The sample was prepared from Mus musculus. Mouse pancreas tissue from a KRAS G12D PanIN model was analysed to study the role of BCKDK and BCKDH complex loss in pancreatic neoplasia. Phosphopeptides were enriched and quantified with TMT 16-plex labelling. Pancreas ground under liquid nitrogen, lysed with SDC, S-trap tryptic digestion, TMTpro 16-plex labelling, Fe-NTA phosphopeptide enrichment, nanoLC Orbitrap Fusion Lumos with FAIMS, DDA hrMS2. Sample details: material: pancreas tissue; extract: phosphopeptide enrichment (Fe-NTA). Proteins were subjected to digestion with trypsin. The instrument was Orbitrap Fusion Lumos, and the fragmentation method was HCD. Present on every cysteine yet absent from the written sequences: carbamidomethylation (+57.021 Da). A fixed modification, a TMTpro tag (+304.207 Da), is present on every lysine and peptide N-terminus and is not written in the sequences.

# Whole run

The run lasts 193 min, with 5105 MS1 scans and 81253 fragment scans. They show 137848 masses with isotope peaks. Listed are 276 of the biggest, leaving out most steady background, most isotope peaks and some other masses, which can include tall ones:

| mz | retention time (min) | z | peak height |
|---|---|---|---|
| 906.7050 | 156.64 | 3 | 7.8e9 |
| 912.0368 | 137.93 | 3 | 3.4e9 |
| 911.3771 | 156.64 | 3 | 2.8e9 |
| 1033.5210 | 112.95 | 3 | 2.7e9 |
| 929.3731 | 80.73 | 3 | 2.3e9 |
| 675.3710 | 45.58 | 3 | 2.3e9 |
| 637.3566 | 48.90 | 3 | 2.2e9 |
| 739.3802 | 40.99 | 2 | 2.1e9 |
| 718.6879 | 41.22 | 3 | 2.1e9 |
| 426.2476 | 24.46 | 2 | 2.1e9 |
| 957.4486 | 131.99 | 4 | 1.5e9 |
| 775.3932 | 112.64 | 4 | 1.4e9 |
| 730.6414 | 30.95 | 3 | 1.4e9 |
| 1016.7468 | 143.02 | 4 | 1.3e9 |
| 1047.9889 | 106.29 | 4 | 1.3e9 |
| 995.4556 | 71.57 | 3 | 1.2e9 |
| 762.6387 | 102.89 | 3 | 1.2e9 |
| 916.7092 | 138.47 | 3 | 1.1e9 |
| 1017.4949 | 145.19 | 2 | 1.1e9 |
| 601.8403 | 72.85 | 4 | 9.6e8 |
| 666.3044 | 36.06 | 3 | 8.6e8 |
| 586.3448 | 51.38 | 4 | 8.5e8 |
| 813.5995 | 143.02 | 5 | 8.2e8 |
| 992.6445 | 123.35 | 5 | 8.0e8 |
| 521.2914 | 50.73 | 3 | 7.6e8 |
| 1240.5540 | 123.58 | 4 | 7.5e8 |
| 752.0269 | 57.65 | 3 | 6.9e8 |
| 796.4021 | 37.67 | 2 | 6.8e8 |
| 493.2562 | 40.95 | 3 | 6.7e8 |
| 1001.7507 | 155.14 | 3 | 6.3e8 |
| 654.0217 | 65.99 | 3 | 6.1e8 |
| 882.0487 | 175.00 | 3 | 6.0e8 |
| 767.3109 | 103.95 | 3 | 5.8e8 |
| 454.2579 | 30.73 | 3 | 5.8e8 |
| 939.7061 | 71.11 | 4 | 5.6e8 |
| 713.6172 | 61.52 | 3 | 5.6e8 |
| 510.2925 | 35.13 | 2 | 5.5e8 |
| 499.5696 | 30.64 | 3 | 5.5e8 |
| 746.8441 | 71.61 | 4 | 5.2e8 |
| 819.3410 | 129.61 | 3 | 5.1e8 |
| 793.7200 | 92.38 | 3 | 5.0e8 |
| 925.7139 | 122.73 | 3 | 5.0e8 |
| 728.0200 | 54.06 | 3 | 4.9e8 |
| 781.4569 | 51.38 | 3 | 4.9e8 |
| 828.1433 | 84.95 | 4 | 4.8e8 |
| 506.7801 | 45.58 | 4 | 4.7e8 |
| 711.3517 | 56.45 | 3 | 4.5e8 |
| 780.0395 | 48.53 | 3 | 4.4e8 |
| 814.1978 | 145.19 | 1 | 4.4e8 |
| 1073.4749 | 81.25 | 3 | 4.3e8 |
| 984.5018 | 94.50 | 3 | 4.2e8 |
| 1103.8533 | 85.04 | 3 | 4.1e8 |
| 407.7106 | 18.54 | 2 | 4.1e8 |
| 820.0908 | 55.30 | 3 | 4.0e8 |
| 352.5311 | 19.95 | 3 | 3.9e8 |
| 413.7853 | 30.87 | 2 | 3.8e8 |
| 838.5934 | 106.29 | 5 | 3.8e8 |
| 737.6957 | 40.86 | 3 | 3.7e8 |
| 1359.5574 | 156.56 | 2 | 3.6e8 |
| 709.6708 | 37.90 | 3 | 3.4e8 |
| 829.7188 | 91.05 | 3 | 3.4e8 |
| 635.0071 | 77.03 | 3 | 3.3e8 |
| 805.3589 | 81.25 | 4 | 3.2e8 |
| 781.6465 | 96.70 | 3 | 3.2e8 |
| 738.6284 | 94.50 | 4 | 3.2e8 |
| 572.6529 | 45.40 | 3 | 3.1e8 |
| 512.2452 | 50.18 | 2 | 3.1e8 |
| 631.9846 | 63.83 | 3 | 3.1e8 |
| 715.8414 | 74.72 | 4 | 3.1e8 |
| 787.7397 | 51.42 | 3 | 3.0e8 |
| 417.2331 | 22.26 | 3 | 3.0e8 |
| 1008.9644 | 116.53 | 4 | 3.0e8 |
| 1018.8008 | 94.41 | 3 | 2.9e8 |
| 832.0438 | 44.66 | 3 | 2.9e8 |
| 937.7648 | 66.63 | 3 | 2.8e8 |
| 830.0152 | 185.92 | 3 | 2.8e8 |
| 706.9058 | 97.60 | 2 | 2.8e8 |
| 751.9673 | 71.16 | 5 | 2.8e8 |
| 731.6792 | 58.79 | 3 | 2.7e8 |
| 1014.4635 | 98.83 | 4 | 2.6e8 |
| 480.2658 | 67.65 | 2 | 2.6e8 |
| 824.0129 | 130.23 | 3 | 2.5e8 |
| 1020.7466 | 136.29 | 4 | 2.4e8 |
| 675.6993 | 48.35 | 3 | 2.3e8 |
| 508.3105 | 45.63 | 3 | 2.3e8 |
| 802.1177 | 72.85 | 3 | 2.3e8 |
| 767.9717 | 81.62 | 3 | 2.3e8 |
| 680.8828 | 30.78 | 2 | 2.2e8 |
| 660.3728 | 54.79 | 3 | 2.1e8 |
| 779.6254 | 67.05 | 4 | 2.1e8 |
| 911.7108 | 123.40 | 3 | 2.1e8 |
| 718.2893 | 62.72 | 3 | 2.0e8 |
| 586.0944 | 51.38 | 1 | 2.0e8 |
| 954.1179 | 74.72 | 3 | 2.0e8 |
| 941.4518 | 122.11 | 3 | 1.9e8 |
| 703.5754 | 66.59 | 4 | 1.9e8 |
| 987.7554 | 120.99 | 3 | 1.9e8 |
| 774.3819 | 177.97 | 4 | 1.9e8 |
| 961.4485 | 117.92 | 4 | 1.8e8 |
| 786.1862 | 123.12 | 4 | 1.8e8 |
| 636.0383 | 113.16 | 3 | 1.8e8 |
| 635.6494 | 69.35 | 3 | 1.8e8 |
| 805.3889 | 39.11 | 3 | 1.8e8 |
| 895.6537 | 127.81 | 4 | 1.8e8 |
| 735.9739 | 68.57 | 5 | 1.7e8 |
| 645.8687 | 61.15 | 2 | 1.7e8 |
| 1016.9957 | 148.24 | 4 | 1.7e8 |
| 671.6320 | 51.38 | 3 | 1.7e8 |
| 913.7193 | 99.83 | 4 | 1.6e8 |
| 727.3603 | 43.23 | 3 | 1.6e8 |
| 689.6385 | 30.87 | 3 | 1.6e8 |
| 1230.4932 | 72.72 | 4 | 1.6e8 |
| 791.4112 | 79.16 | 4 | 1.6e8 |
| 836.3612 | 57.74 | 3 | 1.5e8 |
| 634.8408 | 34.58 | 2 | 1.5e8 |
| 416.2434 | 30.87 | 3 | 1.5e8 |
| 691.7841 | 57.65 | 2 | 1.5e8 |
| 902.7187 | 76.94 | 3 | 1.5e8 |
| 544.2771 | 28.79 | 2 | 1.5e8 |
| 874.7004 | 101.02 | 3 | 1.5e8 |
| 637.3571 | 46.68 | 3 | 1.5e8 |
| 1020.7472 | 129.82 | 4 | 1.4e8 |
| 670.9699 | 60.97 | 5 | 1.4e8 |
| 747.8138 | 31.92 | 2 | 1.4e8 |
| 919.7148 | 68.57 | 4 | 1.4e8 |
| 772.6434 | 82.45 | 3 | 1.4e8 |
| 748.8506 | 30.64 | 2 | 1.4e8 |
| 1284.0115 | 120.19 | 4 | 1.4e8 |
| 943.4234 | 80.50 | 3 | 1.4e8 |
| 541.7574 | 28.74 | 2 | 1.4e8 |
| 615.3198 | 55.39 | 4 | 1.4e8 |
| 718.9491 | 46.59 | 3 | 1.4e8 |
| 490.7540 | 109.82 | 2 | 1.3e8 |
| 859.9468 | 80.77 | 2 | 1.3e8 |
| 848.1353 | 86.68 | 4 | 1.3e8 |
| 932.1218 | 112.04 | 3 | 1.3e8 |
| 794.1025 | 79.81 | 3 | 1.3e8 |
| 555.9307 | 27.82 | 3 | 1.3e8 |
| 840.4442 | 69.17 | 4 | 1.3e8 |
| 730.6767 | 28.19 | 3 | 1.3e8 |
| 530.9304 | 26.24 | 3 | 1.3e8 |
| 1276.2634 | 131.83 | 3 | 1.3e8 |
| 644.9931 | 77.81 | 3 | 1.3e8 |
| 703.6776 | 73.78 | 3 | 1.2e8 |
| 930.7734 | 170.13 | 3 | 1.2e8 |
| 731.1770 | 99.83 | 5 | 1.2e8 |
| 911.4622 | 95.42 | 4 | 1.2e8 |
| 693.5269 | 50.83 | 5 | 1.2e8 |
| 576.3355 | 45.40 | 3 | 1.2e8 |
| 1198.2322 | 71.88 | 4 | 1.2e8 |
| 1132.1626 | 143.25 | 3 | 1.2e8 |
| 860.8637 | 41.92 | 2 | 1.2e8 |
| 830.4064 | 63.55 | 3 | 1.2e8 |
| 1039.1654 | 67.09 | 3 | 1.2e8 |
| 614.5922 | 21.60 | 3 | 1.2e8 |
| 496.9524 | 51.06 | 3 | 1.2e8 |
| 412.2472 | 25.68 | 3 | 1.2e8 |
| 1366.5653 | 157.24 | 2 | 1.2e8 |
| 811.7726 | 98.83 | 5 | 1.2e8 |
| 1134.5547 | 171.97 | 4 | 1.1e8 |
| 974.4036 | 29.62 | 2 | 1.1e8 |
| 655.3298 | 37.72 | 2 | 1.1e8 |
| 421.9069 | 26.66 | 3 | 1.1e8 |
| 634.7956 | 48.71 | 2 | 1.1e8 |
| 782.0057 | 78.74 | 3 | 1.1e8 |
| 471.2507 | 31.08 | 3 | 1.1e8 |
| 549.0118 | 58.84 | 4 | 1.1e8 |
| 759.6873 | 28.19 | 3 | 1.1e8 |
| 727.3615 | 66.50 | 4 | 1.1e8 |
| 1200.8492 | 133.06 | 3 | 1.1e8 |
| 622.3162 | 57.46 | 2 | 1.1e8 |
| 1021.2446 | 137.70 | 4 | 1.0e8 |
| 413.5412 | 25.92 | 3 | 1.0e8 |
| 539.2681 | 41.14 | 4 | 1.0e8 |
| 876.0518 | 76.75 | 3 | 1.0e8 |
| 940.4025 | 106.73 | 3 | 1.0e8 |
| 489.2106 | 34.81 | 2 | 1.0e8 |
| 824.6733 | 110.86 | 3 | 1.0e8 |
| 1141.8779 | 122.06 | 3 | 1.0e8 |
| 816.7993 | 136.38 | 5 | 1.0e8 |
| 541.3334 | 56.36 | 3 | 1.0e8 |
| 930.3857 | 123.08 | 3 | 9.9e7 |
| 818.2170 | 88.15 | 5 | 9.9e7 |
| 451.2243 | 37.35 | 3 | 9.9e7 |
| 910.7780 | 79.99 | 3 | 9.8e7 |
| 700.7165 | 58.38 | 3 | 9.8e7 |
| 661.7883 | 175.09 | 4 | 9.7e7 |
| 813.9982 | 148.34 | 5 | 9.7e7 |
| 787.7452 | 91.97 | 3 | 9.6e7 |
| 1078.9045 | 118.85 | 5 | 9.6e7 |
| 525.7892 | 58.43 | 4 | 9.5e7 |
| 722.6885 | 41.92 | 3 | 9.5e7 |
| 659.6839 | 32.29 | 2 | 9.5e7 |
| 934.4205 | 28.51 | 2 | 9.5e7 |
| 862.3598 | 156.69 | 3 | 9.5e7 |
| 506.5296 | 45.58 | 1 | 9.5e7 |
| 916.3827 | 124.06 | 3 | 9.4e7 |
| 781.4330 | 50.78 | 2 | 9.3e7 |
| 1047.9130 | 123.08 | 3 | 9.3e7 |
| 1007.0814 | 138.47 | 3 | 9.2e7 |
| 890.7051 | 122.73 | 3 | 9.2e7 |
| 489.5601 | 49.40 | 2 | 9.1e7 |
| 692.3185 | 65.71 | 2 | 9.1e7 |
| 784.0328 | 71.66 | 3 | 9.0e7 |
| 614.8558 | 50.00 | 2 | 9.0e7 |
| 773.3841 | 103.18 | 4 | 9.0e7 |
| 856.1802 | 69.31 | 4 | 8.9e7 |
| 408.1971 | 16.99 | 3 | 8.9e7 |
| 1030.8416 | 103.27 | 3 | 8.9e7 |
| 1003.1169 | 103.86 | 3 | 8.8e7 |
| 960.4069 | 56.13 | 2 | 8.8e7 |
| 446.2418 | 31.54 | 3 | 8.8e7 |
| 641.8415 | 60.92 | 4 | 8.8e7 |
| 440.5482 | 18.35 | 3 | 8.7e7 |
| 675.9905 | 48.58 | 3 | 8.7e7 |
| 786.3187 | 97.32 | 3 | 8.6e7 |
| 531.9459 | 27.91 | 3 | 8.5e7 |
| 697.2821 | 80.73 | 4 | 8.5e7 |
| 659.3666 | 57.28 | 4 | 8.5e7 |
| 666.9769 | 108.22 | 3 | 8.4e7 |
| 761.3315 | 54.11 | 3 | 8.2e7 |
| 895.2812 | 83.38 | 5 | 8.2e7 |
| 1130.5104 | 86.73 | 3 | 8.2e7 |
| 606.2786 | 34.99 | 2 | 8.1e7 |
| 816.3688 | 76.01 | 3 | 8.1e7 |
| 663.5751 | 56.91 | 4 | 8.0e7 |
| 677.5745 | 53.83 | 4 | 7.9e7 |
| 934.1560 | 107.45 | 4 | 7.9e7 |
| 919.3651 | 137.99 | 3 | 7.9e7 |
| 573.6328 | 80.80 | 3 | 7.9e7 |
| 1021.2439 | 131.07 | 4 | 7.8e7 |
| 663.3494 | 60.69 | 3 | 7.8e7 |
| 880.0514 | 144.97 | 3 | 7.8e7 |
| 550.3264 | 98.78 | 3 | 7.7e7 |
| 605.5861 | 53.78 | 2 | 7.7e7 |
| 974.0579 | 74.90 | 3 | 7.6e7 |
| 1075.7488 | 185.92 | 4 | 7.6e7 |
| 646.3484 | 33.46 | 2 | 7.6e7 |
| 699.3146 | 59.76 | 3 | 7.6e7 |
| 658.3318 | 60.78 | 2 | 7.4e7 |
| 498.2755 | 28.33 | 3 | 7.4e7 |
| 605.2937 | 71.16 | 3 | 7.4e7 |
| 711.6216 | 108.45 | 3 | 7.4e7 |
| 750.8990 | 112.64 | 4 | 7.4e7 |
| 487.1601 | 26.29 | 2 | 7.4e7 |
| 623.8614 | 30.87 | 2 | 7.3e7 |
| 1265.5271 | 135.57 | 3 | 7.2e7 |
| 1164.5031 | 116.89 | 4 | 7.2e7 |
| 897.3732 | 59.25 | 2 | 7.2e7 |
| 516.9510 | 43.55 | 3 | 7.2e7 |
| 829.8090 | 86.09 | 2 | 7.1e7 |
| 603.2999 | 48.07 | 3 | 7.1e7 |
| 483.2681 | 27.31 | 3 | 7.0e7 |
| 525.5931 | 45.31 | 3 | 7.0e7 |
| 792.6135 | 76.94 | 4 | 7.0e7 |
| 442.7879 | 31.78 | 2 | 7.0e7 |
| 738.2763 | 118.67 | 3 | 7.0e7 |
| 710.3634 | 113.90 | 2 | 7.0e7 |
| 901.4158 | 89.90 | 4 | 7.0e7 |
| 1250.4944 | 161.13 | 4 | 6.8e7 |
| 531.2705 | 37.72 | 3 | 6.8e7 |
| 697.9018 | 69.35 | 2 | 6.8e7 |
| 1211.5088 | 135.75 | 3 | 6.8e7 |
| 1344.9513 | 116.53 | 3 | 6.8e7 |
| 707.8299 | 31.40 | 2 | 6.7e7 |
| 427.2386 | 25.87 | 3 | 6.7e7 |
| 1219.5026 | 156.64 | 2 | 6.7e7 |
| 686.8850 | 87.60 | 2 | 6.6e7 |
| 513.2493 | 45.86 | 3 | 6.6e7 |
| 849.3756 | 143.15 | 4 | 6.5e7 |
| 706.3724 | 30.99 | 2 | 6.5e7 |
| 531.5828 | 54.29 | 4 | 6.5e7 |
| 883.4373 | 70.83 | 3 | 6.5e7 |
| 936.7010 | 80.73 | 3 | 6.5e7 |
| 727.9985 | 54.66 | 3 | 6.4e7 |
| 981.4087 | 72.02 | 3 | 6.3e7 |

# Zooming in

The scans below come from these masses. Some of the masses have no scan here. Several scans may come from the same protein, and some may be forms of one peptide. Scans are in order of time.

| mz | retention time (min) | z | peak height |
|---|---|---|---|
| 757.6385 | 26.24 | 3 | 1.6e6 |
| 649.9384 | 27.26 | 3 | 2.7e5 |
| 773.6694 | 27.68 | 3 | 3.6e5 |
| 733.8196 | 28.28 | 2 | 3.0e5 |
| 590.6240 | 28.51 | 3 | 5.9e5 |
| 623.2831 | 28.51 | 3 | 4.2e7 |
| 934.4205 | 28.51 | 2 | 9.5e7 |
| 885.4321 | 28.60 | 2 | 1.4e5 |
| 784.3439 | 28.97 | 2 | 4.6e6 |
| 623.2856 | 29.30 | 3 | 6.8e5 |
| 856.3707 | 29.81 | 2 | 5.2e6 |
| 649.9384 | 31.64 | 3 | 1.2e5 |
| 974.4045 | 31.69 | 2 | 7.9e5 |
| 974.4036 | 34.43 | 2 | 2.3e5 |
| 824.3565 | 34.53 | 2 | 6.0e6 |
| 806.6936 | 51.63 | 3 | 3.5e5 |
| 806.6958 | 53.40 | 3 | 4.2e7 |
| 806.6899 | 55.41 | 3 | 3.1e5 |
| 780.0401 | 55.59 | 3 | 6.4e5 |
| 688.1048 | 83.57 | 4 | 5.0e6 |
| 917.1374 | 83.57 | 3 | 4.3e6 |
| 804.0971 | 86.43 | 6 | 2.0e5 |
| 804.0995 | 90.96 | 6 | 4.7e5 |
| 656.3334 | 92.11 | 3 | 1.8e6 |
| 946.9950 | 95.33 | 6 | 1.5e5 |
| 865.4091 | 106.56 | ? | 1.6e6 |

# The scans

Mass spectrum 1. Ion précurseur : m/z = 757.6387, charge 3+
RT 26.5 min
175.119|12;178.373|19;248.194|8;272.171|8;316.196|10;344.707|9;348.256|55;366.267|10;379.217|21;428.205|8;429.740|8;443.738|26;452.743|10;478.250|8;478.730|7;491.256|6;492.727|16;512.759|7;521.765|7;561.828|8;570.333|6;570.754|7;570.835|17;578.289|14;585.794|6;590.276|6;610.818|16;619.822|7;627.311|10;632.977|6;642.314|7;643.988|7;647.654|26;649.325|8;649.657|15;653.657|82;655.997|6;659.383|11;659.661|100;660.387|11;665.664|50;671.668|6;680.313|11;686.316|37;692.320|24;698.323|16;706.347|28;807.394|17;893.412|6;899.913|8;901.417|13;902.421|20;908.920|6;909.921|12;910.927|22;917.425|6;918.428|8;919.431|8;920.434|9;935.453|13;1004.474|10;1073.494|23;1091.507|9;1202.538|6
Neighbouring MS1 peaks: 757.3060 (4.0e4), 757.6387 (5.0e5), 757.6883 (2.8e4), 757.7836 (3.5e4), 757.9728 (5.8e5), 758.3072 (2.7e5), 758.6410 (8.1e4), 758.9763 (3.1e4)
First choice: S[Phospho]RTGS[Phospho]ESS[Phospho]QTGASATSGR [70%] / SRT[Phospho]GS[Phospho]ESS[Phospho]QTGASATSGR [20%] / S[Phospho]RTGS[Phospho]ES[Phospho]SQTGASATSGR [5%]
These differ only in where the modification sits.
Peak annotations for the first candidate:
mz,ion
706.35,y_8
807.39,y_9
492.73,b_6-H3PO4++
578.29,y_6
935.45,y_10
175.12,y_1
1004.47,y_11-H3PO4
316.20,b_3-H3PO4++
1091.51,y_12-H3PO4
344.71,b_4-H3PO4++
919.43,y_10-NH3 M+1
918.43,y_10-NH3
649.33,y_7
428.21,b_5-H3PO4++
491.26,y_5

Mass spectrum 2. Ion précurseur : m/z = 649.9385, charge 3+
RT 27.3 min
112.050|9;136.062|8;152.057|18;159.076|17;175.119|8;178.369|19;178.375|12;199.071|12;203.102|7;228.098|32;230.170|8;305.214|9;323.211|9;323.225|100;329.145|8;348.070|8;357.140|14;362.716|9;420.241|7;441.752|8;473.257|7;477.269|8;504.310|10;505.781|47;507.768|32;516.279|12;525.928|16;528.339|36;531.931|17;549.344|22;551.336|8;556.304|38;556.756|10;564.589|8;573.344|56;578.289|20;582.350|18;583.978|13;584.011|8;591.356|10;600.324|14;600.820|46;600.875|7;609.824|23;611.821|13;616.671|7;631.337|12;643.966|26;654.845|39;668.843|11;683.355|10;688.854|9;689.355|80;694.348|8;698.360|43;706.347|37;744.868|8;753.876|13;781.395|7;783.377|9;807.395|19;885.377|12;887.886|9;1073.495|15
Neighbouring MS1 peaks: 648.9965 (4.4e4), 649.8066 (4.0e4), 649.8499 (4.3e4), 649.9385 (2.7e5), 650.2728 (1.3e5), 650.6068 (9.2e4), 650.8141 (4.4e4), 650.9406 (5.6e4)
First choice: TGS[Phospho]ES[Phospho]SQTGASATSGR [25%] / TGS[Phospho]ESS[Phospho]QTGASATSGR [20%] / TGSES[Phospho]S[Phospho]QTGASATSGR [15%] / T[Phospho]GSES[Phospho]SQTGASATSGR [10%] / anything else [30%]
These differ only in where the modification sits.
Peak annotations for the first candidate:
mz,ion
706.35,y_8
578.29,y_6
807.40,y_9
305.21,whole tag
175.12,y_1

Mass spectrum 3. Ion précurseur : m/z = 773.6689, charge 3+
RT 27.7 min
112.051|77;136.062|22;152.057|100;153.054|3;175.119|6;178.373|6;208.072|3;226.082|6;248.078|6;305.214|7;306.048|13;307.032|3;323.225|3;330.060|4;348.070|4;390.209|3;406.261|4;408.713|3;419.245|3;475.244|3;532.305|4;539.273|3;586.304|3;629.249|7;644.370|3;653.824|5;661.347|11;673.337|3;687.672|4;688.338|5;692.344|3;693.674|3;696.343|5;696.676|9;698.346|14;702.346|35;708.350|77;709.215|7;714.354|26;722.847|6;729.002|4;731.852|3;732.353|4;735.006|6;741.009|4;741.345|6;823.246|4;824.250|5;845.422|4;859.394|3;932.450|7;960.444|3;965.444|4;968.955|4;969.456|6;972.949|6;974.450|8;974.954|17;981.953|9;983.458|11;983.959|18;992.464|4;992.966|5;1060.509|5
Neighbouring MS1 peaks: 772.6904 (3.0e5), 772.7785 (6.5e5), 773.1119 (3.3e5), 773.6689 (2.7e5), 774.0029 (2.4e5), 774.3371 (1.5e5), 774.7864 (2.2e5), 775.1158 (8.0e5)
First choice: TGS[Phospho]ESS[Phospho]QTGASATSGRNTR [70%] / TGSES[Phospho]S[Phospho]QTGASATSGRNTR [5%] / TGS[Phospho]ES[Phospho]SQTGASATSGRNTR [5%] / anything else [20%]
These differ only in where the modification sits.
Peak annotations for the first candidate:
mz,ion
661.35,b_4-H3PO4
932.45,y_9-NH3
305.21,whole tag
175.12,y_1
741.35,precursor-H3PO4+++ M+1
688.34,y_14-H3PO4++
1060.51,y_11-NH3
653.82,y_13++
732.35,y_15-H3PO4++ M+1
532.31,b_3-H3PO4
406.26,b_1
845.42,y_8-NH3
741.01,precursor-H3PO4+++
673.34,y_6-NH3
390.21,y_3
731.85,y_15-H3PO4++
586.30,y_5-NH3
539.27,y_11++
475.24,y_9++

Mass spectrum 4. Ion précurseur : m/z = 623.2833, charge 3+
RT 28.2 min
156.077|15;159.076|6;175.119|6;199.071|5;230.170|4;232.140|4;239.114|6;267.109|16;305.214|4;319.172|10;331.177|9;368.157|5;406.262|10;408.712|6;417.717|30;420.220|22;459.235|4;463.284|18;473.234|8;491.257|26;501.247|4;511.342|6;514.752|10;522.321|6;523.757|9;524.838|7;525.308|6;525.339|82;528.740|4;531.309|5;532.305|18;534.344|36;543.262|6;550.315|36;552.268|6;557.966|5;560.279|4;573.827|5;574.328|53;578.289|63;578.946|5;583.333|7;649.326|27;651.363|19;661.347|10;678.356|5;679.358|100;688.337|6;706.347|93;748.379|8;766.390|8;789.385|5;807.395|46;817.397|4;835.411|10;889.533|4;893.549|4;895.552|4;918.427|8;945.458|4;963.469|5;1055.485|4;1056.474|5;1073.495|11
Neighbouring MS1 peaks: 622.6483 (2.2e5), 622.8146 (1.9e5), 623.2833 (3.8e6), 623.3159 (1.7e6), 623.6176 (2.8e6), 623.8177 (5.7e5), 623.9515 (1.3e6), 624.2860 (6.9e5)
First choice: TGSESS[Phospho]QTGASATSGR [95%]
Peak annotations:
mz,ion
679.36,b_4
706.35,y_8
578.29,y_6
807.40,y_9
550.32,b_3
649.33,y_7
491.26,y_5
420.22,y_4
651.36,a_4
532.31,b_3-H2O
463.28,b_2
835.41,b_6-H3PO4
661.35,b_4-H2O
319.17,y_3
406.26,b_1
918.43,y_10-NH3
748.38,b_5-H2O
766.39,b_5
175.12,y_1
688.34,y_8-H2O
522.32,a_3
159.08,int TG
789.39,y_9-H2O
963.47,b_7-H3PO4
232.14,y_2
560.28,y_6-H2O
305.21,whole tag

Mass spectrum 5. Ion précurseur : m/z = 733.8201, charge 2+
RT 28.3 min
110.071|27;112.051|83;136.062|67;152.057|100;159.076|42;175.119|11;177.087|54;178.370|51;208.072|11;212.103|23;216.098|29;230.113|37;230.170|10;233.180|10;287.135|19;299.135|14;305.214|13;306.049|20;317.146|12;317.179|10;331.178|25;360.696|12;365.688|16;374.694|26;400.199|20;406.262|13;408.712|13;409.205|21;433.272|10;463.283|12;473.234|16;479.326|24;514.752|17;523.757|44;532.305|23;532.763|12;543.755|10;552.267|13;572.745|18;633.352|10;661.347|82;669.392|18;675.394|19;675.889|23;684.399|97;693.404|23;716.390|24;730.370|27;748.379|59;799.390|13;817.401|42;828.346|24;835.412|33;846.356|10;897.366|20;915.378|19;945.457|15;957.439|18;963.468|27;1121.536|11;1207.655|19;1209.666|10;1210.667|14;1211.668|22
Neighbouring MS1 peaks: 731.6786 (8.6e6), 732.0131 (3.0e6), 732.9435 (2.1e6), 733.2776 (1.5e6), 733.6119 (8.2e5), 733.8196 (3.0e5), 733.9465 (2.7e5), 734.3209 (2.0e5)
Against scan 4, this peptide measures about 401.20 Da lighter. The peaks in common include that scan's b_1 and b_2. Moved by the same mass: that scan's y_6 to 177.09 (y_2 here).
First choice: TGS[Phospho]ESSQTGASA [99%]
Peak annotations:
mz,ion
661.35,b_4-H3PO4
748.38,b_5-H3PO4
177.09,y_2
159.08,y_2-H2O
230.11,y_3-H2O
835.41,b_6-H3PO4
216.10,int GAS
963.47,b_7-H3PO4
828.35,b_5-H2O
532.31,b_3-H3PO4
287.14,y_4-H2O
915.38,b_6-H2O
299.14,int SQT-H2O
305.21,whole tag
406.26,b_1
463.28,b_2
317.15,int SQT
1121.54,b_9-H3PO4
846.36,b_5

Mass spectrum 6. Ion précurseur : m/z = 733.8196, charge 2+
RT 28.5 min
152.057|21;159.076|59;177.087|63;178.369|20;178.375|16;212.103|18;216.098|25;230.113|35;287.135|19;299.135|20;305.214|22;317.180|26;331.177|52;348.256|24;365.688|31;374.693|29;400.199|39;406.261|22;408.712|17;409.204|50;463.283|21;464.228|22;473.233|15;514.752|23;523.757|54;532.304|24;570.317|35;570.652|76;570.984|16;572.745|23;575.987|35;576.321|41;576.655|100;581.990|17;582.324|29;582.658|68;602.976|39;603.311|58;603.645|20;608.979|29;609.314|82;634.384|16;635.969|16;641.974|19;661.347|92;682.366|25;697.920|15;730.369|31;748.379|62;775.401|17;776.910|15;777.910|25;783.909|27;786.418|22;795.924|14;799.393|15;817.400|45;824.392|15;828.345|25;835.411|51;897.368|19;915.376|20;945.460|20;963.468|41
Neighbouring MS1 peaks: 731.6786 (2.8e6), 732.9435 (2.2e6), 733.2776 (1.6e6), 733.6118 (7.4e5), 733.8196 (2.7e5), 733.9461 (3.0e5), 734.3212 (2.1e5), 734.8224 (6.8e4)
Same precursor as scan 5 and at about the same time. Recurring here: scan 5's b_1, b_2 and y_2.
First choice: TGS[Phospho]ESSQTGASA [99%]
Peak annotations:
mz,ion
661.35,b_4-H3PO4
177.09,y_2
748.38,b_5-H3PO4
159.08,y_2-H2O
835.41,b_6-H3PO4
963.47,b_7-H3PO4
230.11,y_3-H2O
216.10,int GAS
828.35,b_5-H2O
532.30,b_3-H3PO4
305.21,whole tag
406.26,b_1
463.28,b_2
915.38,b_6-H2O
287.14,y_4-H2O

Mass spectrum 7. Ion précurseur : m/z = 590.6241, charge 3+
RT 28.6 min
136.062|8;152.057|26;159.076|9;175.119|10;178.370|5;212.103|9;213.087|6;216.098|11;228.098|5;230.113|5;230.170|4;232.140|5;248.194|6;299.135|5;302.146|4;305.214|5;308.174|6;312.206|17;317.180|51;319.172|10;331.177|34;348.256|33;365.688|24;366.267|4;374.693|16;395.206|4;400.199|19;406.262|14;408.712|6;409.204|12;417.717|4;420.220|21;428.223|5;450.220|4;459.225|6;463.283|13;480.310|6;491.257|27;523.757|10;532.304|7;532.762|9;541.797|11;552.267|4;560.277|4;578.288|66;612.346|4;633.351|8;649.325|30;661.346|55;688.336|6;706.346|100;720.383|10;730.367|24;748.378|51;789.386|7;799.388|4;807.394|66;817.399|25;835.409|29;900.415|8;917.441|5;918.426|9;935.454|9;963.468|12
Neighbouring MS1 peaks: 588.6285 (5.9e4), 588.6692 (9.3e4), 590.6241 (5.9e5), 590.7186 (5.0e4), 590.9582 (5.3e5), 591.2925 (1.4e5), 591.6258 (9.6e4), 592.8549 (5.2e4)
Compared with scan 4, this peptide measures about 97.98 Da lighter. Recurring here: scan 4's y_2, y_3, y_4, y_5, y_6, y_7, y_8 and y_9.
First choice: TGS[Dehydrated]ESSQTGASATSGR [85%] / anything else [15%]
Peak annotations:
mz,ion
706.35,y_8
578.29,y_6
807.39,y_9
661.35,b_4
748.38,b_5
649.33,y_7
835.41,b_6
491.26,y_5
817.40,b_6-H2O
730.37,b_5-H2O
420.22,y_4
406.26,b_1
463.28,b_2
963.47,b_7
216.10,int SQ
319.17,y_3
175.12,y_1
720.38,a_5
935.45,y_10
159.08,int TG
212.10,int QT-H2O
918.43,y_10-NH3
633.35,a_4
789.39,y_9-H2O
532.30,b_3
688.34,y_8-H2O
459.23,y_10-H2O++
305.21,whole tag
232.14,y_2
917.44,y_10-H2O
230.11,int QT
302.15,y_3-NH3
560.28,y_6-H2O

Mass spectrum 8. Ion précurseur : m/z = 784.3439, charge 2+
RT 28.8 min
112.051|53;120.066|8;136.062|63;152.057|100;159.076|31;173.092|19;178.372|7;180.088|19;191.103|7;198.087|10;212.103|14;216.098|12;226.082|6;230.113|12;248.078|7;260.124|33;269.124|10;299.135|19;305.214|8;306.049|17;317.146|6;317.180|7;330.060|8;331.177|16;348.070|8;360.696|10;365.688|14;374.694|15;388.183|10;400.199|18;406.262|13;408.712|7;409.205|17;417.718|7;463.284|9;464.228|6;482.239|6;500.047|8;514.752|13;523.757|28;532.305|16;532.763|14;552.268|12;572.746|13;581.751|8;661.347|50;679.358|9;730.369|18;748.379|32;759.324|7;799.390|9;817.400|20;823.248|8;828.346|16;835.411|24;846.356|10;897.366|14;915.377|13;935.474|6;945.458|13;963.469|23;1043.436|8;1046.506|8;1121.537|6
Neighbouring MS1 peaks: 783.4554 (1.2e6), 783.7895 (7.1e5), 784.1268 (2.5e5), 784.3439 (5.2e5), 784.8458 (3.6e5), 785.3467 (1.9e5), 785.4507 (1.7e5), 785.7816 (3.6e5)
Compared with scan 5, this peptide measures about 101.05 Da heavier. Shared peaks include scan 5's b_1, b_2 and b_5.
First choice: TGS[Phospho]ESSQTGASAT [99%]
Peak annotations:
mz,ion
661.35,b_4-H3PO4
260.12,y_3-H2O
748.38,b_5-H3PO4
835.41,b_6-H3PO4
963.47,b_7-H3PO4
173.09,y_2-H2O
299.14,int SQT-H2O
828.35,b_5-H2O
532.31,b_3-H3PO4
212.10,int TGA-H2O
406.26,b_1
915.38,b_6-H2O
216.10,int GAS
230.11,int TGA
846.36,b_5
198.09,int GAS-H2O
388.18,y_5-H2O
463.28,b_2
305.21,whole tag
1043.44,b_7-H2O
120.07,y_1
759.32,b_4
191.10,y_2
317.15,int SQT
1121.54,b_9-H3PO4

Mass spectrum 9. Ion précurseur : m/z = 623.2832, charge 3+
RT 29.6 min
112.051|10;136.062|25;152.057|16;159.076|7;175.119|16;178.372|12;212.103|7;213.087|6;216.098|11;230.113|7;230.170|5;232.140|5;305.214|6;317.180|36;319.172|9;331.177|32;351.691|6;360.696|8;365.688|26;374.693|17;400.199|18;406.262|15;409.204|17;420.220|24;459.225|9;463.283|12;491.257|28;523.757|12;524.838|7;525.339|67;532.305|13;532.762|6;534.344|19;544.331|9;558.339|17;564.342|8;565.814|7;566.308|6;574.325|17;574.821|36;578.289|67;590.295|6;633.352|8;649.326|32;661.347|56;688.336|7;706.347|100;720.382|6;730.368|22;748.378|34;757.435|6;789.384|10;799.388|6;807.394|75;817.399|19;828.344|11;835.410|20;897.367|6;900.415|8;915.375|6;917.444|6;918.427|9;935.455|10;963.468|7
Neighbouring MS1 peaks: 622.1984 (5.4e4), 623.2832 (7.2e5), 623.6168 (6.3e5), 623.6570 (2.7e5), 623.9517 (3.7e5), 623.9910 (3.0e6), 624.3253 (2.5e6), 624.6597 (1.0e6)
The same precursor as scan 4. A modification may sit on another residue here, which would move the fragments between the two sites. Shared peaks include scan 4's y_2, y_3, y_4, y_5, y_6, y_7, y_8 and y_9.
First choice: TGS[Phospho]ESSQTGASATSGR [99%]
Peak annotations:
mz,ion
706.35,y_8
807.39,y_9
578.29,y_6
661.35,b_4-H3PO4
748.38,b_5-H3PO4
649.33,y_7
491.26,y_5
420.22,y_4
835.41,b_6-H3PO4
175.12,y_1
406.26,b_1
532.31,b_3-H3PO4
463.28,b_2
216.10,int SQ
828.34,b_5-H2O
789.38,y_9-H2O
935.46,y_10
319.17,y_3
918.43,y_10-NH3
459.23,y_10-H2O++
212.10,int QT-H2O
159.08,int TG
688.34,y_8-H2O
963.47,b_7-H3PO4
230.11,int QT
305.21,whole tag
917.44,y_10-H2O
915.38,b_6-H2O
232.14,y_2

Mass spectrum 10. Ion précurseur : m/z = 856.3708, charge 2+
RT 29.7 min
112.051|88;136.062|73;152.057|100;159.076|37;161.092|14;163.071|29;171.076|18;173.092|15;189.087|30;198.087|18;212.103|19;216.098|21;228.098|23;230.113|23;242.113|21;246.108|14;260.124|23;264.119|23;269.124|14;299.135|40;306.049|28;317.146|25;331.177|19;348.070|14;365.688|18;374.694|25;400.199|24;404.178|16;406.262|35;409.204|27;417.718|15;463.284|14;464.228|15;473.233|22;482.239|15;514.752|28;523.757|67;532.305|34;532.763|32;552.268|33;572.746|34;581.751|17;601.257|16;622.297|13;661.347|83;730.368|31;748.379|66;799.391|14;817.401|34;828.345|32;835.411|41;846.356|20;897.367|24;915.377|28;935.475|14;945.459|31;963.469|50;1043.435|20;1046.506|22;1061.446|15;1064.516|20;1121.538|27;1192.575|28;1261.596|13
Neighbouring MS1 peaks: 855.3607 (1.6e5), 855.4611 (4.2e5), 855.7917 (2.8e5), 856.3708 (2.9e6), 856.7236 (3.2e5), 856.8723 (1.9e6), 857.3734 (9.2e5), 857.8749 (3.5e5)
Against scan 8, the neutral mass is about 144.05 Da heavier. Recurring here: scan 8's b_1, b_2 and b_5. Moved by the same mass: scan 8's y_1 to 264.12 (y_3 here).
First choice: TGS[Phospho]ESSQTGASATSG [99%]
Peak annotations:
mz,ion
661.35,b_4-H3PO4
748.38,b_5-H3PO4
963.47,b_7-H3PO4
835.41,b_6-H3PO4
406.26,b_1
532.31,b_3-H3PO4
828.35,b_5-H2O
163.07,y_2
1192.58,b_10-H3PO4
915.38,b_6-H2O
1121.54,b_9-H3PO4
317.15,y_4-H2O
260.12,int SAT
230.11,int TGA
264.12,y_3
216.10,int GAS
242.11,int SAT-H2O
1043.44,b_7-H2O
846.36,b_5
1064.52,b_8-H3PO4
212.10,int TGA-H2O
198.09,int GAS-H2O
404.18,y_5-H2O
1061.45,b_7
246.11,y_3-H2O
463.28,b_2

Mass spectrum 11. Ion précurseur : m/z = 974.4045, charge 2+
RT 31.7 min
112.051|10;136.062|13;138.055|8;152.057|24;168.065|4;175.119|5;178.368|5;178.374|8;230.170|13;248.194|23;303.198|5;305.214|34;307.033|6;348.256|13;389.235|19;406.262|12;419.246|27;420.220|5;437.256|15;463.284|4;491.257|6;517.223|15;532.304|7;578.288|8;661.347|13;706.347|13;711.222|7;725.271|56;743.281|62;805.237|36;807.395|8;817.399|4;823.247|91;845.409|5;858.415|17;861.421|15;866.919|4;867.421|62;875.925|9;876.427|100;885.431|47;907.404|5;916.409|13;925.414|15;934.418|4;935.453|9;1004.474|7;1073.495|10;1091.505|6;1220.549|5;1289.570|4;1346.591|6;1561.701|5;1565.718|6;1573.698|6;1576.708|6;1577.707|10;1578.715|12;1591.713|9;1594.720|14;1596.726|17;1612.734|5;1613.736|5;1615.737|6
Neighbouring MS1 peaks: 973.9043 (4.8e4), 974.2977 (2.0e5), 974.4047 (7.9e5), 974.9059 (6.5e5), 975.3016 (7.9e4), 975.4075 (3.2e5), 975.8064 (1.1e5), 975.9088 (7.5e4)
Against scan 4, the neutral mass is about 79.97 Da heavier. The peaks in common include that scan's b_1, b_2, y_1, y_4, y_5, y_6, y_8 and y_9.
First choice: TGS[Phospho]ESS[Phospho]QTGASATSGR [85%] / TGS[Phospho]ES[Phospho]SQTGASATSGR [15%]
These differ only in where the modification sits.
Peak annotations for the first candidate:
mz,ion
305.21,whole tag
925.41,precursor-H3PO4++
661.35,b_4-H3PO4
706.35,y_8
406.26,b_1
935.45,y_10
578.29,y_6
807.40,y_9
532.30,b_3-H3PO4
1004.47,y_11-H3PO4
491.26,y_5
1091.51,y_12-H3PO4
175.12,y_1
1220.55,y_13-H3PO4
420.22,y_4
463.28,b_2

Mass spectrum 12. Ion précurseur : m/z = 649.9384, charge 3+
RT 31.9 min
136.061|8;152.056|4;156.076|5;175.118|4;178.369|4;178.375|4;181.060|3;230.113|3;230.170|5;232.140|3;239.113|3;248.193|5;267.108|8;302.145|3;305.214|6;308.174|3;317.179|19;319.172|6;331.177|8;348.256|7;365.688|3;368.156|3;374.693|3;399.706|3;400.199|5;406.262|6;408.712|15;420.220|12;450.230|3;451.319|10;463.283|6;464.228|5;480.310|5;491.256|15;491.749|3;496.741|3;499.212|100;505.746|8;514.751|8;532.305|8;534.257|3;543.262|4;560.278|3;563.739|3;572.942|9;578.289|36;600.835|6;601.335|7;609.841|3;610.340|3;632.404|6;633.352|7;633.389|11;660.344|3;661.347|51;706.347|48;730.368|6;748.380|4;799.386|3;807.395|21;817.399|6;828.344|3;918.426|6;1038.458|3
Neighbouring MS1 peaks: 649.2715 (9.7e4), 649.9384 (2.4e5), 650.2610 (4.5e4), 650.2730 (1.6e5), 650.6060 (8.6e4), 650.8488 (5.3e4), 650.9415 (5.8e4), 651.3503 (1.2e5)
Same neutral mass as scan 11, in a different charge state and at about the same time. The peaks in common include that scan's b_1, b_2, y_1, y_4, y_5, y_6, y_8 and y_9.
First choice: TGS[Phospho]ESS[Phospho]QTGASATSGR [95%]
Peak annotations:
mz,ion
661.35,b_4-H3PO4
706.35,y_8
578.29,y_6
807.40,y_9
491.26,y_5
420.22,y_4
532.31,b_3-H3PO4
406.26,b_1
319.17,y_3
305.21,whole tag
918.43,y_10-NH3
463.28,b_2
748.38,b_5-H3PO4
175.12,y_1
232.14,y_2
828.34,b_5-H2O
230.11,int TGA
560.28,y_6-H2O
302.15,y_3-NH3

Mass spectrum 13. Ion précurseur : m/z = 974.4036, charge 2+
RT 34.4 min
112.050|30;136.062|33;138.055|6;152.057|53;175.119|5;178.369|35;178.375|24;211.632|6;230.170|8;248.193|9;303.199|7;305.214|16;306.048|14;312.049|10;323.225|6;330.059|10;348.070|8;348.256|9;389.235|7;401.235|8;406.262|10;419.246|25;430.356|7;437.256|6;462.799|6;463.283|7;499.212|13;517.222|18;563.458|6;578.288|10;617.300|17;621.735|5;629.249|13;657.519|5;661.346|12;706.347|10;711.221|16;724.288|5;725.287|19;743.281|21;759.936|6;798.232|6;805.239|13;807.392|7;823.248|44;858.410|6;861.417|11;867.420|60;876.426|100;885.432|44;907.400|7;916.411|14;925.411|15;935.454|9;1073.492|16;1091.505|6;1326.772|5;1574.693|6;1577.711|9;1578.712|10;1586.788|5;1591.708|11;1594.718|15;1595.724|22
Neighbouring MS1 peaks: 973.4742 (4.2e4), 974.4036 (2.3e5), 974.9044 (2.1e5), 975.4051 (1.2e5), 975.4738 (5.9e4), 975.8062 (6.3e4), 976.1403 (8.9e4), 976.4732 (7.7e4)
First choice: TGS[Phospho]ESS[Phospho]QTGASATSGR [50%] / TGS[Phospho]ES[Phospho]SQTGASATSGR [40%] / anything else [10%]
These differ only in where the modification sits.
Peak annotations for the first candidate:
mz,ion
305.21,whole tag
925.41,precursor-H3PO4++
661.35,b_4-H3PO4
406.26,b_1
706.35,y_8
578.29,y_6
935.45,y_10
463.28,b_2
807.39,y_9
1091.51,y_12-H3PO4
175.12,y_1

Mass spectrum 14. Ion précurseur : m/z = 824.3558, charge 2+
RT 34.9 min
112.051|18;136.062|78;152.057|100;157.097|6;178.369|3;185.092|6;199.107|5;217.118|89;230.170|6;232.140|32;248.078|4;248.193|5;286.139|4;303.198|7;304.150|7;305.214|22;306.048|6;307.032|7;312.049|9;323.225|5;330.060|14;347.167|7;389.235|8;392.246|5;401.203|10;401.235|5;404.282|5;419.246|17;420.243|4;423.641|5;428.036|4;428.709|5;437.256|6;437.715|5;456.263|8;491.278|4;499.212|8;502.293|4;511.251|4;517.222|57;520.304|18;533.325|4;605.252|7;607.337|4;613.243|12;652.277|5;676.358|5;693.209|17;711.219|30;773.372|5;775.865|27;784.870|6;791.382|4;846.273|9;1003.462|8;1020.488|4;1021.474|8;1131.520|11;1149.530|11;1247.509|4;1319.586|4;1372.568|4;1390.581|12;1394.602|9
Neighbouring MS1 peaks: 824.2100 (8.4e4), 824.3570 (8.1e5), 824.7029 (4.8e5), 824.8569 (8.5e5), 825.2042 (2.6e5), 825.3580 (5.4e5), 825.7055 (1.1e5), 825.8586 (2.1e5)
First choice: SQSSDT[Phospho]EQPSPT [65%] / SQSS[Phospho]DTEQPSPT [35%]
These differ only in where the modification sits.
Peak annotations for the first candidate:
mz,ion
217.12,y_2
305.21,whole tag
520.30,b_2
1149.53,b_8-H3PO4
401.20,y_4
1021.47,b_7-H3PO4
304.15,y_3
392.25,b_1
676.36,b_4-H2O
199.11,y_2-H2O
791.38,b_5-H2O
1247.51,b_8
502.29,b_2-H2O
286.14,y_3-H2O
511.25,y_5-H2O
607.34,b_3

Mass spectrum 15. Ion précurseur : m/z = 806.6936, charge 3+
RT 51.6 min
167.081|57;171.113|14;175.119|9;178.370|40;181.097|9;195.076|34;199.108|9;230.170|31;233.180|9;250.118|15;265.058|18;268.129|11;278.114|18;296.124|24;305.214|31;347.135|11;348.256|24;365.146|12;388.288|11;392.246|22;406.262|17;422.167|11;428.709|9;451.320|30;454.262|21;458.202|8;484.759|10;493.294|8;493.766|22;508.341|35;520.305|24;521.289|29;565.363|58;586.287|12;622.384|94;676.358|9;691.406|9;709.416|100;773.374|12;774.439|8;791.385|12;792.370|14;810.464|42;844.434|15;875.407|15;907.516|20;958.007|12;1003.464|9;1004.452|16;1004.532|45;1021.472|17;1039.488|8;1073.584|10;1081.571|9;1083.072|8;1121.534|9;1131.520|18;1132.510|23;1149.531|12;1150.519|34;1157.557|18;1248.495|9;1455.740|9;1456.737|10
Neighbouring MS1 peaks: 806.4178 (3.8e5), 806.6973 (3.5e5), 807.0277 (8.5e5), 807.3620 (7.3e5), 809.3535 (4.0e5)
First choice: SQSSDT[Phospho]EQPS[Phospho]PTSGGGK [40%] / SQSS[Phospho]DTEQPS[Phospho]PTSGGGK [35%] / SQS[Phospho]SDTEQPS[Phospho]PTSGGGK [20%]
These differ only in where the modification sits.
Peak annotations for the first candidate:
mz,ion
709.42,y_5
622.38,y_4
565.36,y_3
810.46,y_6
508.34,y_2
305.21,whole tag
451.32,y_1
520.31,b_2
392.25,b_1
454.26,y_7++
907.52,y_7
265.06,int PS[Phospho]
1021.47,b_7-H3PO4
171.11,int PT-CO
792.37,b_5-NH3
791.39,b_5-H2O
586.29,y_9++
1149.53,b_8-H3PO4
1073.58,y_9-H3PO4
691.41,y_5-H2O
676.36,b_4-H2O
199.11,int PT
181.10,int PT-H2O

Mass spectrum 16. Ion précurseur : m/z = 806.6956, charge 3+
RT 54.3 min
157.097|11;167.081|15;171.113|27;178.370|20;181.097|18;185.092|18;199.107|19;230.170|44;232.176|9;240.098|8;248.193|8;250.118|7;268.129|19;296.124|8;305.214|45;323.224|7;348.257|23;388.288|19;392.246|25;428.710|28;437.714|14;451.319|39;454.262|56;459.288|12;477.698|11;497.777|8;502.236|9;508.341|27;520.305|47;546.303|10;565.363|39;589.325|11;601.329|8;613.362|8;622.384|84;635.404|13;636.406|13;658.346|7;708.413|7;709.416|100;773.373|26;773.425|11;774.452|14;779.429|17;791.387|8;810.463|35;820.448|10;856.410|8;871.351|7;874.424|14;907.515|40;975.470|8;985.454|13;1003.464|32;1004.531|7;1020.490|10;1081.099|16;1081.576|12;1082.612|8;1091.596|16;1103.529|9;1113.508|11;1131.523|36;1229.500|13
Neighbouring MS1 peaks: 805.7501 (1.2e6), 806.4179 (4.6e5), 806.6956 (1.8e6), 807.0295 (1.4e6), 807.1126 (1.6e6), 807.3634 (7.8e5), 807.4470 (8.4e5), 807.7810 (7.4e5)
First choice: SQS[Phospho]SDT[Phospho]EQPSPTSGGGK [55%] / SQSS[Phospho]DT[Phospho]EQPSPTSGGGK [30%] / SQS[Phospho]S[Phospho]DTEQPSPTSGGGK [10%]
These differ only in where the modification sits.
Peak annotations for the first candidate:
mz,ion
709.42,y_5
622.38,y_4
454.26,y_7++
520.31,b_2
305.21,whole tag
907.52,y_7
451.32,y_1
565.36,y_3
810.46,y_6
171.11,int PT-CO
508.34,y_2
392.25,b_1
199.11,int PT
185.09,int PS
181.10,int PT-H2O
1091.60,y_9
167.08,int PS-H2O
1229.50,b_8-H3PO4
157.10,int PS-CO
589.33,b_3-H3PO4
546.30,y_9++
791.39,b_5-H3PO4
497.78,y_8++
601.33,y_10-H2O++
871.35,b_5-H2O

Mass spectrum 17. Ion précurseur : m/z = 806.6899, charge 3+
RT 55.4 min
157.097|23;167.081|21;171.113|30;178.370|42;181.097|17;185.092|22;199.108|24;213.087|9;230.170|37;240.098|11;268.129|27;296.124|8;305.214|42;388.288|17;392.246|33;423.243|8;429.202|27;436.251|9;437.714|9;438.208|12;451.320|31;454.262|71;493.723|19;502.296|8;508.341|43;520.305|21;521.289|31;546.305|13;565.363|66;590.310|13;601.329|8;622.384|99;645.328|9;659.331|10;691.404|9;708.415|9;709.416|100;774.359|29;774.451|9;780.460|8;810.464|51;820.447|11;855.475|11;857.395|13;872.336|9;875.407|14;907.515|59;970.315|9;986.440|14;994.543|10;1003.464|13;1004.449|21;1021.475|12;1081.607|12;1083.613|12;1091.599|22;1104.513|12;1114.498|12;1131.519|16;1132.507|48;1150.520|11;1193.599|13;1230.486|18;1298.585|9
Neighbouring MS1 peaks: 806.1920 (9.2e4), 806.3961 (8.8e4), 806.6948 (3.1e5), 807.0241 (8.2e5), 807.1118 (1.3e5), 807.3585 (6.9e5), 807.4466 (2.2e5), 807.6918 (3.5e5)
First choice: SQSS[Phospho]DT[Phospho]EQPSPTSGGGK [65%] / SQS[Phospho]SDT[Phospho]EQPSPTSGGGK [10%] / SQS[Phospho]S[Phospho]DTEQPSPTSGGGK [10%] / anything else [15%]
These differ only in where the modification sits.
Peak annotations for the first candidate:
mz,ion
709.42,y_5
622.38,y_4
454.26,y_7++
565.36,y_3
907.52,y_7
810.46,y_6
508.34,y_2
305.21,whole tag
392.25,b_1
451.32,y_1
171.11,int PT-CO
199.11,int PT
157.10,int PS-CO
185.09,int PS
1091.60,y_9
520.31,b_2
167.08,int PS-H2O
181.10,int PT-H2O
590.31,b_3-NH3
546.31,y_9++
994.54,y_8
872.34,b_5-NH3
691.40,y_5-H2O
502.30,b_2-H2O
601.33,y_10-H2O++

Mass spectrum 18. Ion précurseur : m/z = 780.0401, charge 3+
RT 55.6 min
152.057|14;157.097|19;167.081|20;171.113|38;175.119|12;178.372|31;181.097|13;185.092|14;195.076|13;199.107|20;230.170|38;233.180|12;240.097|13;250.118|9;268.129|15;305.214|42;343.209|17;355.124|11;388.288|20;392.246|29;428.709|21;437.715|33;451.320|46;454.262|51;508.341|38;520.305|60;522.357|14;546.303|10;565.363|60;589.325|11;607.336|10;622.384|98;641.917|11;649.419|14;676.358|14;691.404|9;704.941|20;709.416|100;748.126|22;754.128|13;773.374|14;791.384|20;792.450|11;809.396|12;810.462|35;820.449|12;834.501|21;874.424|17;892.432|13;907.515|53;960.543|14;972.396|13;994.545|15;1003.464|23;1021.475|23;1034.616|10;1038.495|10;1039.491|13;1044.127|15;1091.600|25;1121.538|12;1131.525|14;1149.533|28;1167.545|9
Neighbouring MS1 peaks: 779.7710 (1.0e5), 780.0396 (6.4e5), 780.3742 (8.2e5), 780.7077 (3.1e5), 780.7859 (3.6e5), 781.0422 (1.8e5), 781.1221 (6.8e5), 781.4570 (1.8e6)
First choice: SQSSDT[Phospho]EQPSPTSGGGK [60%] / SQSS[Phospho]DTEQPSPTSGGGK [35%]
These differ only in where the modification sits.
Peak annotations for the first candidate:
mz,ion
709.42,y_5
622.38,y_4
565.36,y_3
520.31,b_2
907.52,y_7
454.26,y_7++
451.32,y_1
305.21,whole tag
171.11,int PT-CO
508.34,y_2
810.46,y_6
392.25,b_1
1149.53,b_8-H3PO4
1091.60,y_9
1021.48,b_7-H3PO4
199.11,int PT
791.38,b_5-H2O
167.08,int PS-H2O
157.10,int PS-CO
994.55,y_8
676.36,b_4-H2O
185.09,int PS
892.43,b_6-H3PO4
181.10,int PT-H2O
972.40,b_6-H2O
809.40,b_5
792.45,y_6-H2O
589.33,b_3-H2O
607.34,b_3
546.30,y_9++
691.40,y_5-H2O

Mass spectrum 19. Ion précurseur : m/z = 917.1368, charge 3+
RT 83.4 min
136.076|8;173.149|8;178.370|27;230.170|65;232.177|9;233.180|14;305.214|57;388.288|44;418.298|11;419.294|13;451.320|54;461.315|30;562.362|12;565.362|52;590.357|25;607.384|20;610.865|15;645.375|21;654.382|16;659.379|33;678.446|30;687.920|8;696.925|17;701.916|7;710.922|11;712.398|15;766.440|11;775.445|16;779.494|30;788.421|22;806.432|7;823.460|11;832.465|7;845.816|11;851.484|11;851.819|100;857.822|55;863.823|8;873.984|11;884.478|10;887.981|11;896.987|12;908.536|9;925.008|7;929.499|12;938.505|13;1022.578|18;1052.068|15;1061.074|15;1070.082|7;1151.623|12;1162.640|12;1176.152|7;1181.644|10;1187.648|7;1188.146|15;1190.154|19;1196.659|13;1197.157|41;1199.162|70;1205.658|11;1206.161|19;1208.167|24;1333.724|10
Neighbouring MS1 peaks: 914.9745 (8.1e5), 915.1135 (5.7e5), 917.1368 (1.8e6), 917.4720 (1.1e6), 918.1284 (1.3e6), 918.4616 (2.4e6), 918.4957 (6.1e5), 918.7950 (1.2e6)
First choice: RES[Phospho]EKSLENET[Phospho]LNK [85%] / RES[Phospho]EKS[Phospho]LENETLNK [10%]
These differ only in where the modification sits.
Peak annotations for the first candidate:
mz,ion
305.21,whole tag
451.32,y_1
565.36,y_2
659.38,b_3-H3PO4
461.32,b_1
678.45,y_3
590.36,b_2
788.42,b_4-H3PO4
654.38,b_6-H3PO4++
775.45,b_8-H3PO4++
610.87,b_5-H3PO4++
562.36,a_2
896.99,b_10-H3PO4++
710.92,b_7-H3PO4++
884.48,precursor-H3PO4+++
1333.72,y_9-H3PO4
832.47,b_9-H3PO4++

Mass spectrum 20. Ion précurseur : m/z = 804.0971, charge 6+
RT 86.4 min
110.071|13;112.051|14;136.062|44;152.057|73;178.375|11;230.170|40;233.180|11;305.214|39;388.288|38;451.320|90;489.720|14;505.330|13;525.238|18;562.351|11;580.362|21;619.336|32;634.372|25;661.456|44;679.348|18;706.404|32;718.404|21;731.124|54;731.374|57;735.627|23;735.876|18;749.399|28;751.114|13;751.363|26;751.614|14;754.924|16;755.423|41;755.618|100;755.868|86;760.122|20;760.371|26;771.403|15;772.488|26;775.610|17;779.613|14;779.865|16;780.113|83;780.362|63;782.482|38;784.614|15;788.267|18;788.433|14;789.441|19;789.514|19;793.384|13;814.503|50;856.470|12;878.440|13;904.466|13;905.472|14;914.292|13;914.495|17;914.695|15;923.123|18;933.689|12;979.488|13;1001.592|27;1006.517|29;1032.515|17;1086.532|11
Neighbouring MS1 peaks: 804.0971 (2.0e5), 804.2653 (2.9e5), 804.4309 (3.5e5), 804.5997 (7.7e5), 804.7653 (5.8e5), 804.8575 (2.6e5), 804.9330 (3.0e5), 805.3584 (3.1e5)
First choice: SLENET[Phospho]LNKEEDCHSPTSKPPKPDQPLK [60%] / SLENETLNKEEDCHS[Phospho]PTSKPPKPDQPLK [25%] / anything else [15%]
These differ only in where the modification sits.
Peak annotations for the first candidate:
mz,ion
451.32,y_1
814.50,y_9++
661.46,y_3
305.21,whole tag
782.48,y_13+++
1001.59,y_6
772.49,y_4-NH3
634.37,b_3
789.51,y_4
505.33,b_2
979.49,b_11-H2O++
110.07,immonium H

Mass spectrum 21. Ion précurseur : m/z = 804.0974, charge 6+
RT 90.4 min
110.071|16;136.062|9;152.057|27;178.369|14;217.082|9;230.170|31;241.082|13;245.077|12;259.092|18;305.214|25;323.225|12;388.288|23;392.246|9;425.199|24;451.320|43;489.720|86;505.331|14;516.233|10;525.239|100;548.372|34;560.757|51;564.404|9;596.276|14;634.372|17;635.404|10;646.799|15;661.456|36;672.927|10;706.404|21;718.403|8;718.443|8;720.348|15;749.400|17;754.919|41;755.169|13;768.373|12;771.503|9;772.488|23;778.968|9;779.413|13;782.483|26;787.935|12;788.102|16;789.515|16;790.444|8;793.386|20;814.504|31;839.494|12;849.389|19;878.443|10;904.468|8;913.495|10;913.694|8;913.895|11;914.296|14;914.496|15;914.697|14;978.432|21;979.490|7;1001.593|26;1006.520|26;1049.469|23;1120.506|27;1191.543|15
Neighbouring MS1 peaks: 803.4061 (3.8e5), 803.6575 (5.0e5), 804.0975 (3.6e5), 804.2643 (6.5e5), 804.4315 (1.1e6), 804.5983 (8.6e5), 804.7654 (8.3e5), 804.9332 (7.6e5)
First choice: SLENET[Phospho]LNKEEDCHSPTSKPPKPDQPLK [40%] / SLENETLNKEEDCHS[Phospho]PTSKPPKPDQPLK [40%] / SLENETLNKEEDCHSPTS[Phospho]KPPKPDQPLK [5%] / anything else [15%]
These differ only in where the modification sits.
Peak annotations for the first candidate:
mz,ion
451.32,y_1
661.46,y_3
814.50,y_9++
782.48,y_13+++
1001.59,y_6
305.21,whole tag
772.49,y_4-NH3
634.37,b_3
789.52,y_4
110.07,immonium H
505.33,b_2
839.49,int PPKPD
392.25,b_1
564.40,y_2
771.50,y_4-H2O
718.44,int PTSK
979.49,b_11-H2O++

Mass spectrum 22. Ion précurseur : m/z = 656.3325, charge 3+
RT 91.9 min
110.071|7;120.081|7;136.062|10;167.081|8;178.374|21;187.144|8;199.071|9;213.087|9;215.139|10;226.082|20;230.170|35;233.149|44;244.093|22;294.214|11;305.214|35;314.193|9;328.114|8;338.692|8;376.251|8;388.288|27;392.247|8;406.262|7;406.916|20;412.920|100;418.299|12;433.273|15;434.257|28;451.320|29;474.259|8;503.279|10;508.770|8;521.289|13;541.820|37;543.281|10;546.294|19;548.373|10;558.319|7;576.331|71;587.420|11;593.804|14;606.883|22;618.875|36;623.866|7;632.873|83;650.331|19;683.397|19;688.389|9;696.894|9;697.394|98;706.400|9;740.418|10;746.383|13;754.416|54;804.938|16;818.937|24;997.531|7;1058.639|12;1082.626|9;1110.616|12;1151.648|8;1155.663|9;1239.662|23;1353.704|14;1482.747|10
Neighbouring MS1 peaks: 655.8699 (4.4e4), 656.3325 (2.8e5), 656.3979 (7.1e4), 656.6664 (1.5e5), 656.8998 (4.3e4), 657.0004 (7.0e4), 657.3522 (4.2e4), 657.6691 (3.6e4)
First choice: ESEKS[Phospho]LENETL [99%]
Peak annotations:
mz,ion
697.39,b_7-H3PO4++
632.87,b_6-H3PO4++
576.33,b_5-H3PO4++
754.42,b_8-H3PO4++
233.15,y_2
541.82,b_4++
305.21,whole tag
434.26,b_1
818.94,b_9-H3PO4++
244.09,int EN
226.08,int EN-H2O
650.33,b_3
746.38,b_7++
521.29,b_2
215.14,y_2-H2O
503.28,b_2-H2O
1082.63,b_4
1151.65,b_5-H3PO4
406.26,a_1

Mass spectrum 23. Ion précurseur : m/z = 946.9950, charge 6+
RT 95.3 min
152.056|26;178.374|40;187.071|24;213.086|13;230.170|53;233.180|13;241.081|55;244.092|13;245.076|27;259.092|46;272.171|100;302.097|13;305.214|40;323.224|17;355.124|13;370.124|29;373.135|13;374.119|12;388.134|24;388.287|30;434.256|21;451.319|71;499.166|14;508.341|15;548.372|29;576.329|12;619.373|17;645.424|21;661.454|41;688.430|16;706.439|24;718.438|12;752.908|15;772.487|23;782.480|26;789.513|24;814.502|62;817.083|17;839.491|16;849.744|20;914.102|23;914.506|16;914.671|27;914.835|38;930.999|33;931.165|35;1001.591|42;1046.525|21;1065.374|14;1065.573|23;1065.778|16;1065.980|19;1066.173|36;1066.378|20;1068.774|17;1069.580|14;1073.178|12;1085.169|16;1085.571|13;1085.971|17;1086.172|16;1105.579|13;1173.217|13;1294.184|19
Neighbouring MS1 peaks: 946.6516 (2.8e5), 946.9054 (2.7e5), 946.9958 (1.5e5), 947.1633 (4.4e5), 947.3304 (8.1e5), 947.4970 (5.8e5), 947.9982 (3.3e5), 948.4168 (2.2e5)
First choice: ES[Phospho]EKSLENETLNKEEDCHS[Phospho]PTSKPPKPDQPLK [35%] / ESEKS[Phospho]LENETLNKEEDCHS[Phospho]PTSKPPKPDQPLK [35%] / ES[Phospho]EKSLENET[Phospho]LNKEEDCHSPTSKPPKPDQPLK [5%] / ESEKS[Phospho]LENET[Phospho]LNKEEDCHSPTSKPPKPDQPLK [5%] / anything else [20%]
These differ only in where the modification sits.
Peak annotations for the first candidate:
mz,ion
451.32,y_1
814.50,y_9++
1001.59,y_6
661.45,y_3
305.21,whole tag
782.48,y_13+++
789.51,y_4
772.49,y_4-NH3
434.26,b_1
839.49,int PPKPD
355.12,int ENE-H2O
373.14,int ENE
1173.22,y_13++
718.44,int PTSK
374.12,int EED
576.33,b_5-H3PO4++

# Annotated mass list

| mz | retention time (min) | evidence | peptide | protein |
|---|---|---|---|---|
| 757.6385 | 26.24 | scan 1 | S[Phospho]RTGS[Phospho]ESS[Phospho]QTGASATSGR (site uncertain) | Eif4b |
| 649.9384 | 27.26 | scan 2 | TGS[Phospho]ES[Phospho]SQTGASATSGR (only a guess) | Eif4b, if the peptide is right |
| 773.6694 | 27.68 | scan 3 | TGS[Phospho]ESS[Phospho]QTGASATSGRNTR (uncertain) | Eif4b, if the peptide is right |
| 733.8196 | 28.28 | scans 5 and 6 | TGS[Phospho]ESSQTGASA | Eif4b |
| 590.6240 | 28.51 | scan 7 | TGS[Dehydrated]ESSQTGASATSGR | Eif4b |
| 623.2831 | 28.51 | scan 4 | TGSESS[Phospho]QTGASATSGR | Eif4b |
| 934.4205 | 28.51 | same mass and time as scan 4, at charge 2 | TGSESS[Phospho]QTGASATSGR | Eif4b |
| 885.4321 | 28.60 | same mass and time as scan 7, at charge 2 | TGS[Dehydrated]ESSQTGASATSGR | Eif4b |
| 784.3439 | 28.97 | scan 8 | TGS[Phospho]ESSQTGASAT | Eif4b |
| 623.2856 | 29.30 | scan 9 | TGS[Phospho]ESSQTGASATSGR | Eif4b |
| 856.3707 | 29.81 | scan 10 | TGS[Phospho]ESSQTGASATSG | Eif4b |
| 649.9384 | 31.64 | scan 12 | TGS[Phospho]ESS[Phospho]QTGASATSGR | Eif4b |
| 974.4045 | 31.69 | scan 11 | TGS[Phospho]ESS[Phospho]QTGASATSGR (site uncertain) | Eif4b |
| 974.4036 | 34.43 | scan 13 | TGS[Phospho]ESS[Phospho]QTGASATSGR (site uncertain) | Eif4b |
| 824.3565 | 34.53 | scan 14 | SQSSDT[Phospho]EQPSPT (site uncertain) | Eif4b |
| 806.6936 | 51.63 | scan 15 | SQSSDT[Phospho]EQPS[Phospho]PTSGGGK (site uncertain) | Eif4b |
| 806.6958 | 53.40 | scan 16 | SQS[Phospho]SDT[Phospho]EQPSPTSGGGK (site uncertain) | Eif4b |
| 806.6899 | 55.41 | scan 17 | SQSS[Phospho]DT[Phospho]EQPSPTSGGGK (site uncertain) | Eif4b |
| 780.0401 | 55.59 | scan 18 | SQSSDT[Phospho]EQPSPTSGGGK (site uncertain) | Eif4b |
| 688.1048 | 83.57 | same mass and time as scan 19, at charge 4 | RES[Phospho]EKSLENET[Phospho]LNK (site uncertain) | Eif4b |
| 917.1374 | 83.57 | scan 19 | RES[Phospho]EKSLENET[Phospho]LNK (site uncertain) | Eif4b |
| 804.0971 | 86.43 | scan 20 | SLENET[Phospho]LNKEEDCHSPTSKPPKPDQPLK (site uncertain) | Eif4b |
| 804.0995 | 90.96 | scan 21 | SLENET[Phospho]LNKEEDCHSPTSKPPKPDQPLK (site uncertain) | Eif4b |
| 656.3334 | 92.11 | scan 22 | ESEKS[Phospho]LENETL | Eif4b |
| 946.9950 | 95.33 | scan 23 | ES[Phospho]EKSLENETLNKEEDCHS[Phospho]PTSKPPKPDQPLK (only a guess) | Eif4b, if the peptide is right |
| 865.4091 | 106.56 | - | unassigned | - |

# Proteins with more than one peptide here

- Scans 1, 4, 5, 6, 7, 8, 9, 10, 11, 12, 13, 14, 15, 16, 17, 18, 19, 20, 21 and 22: 10 peptides of Eukaryotic translation initiation factor 4B (Eif4b, Q8BGD9). These scans cover residues 418-435, 440-472 and 495-511 of its 611 residues. Scans 2, 3 and 23 may belong here too.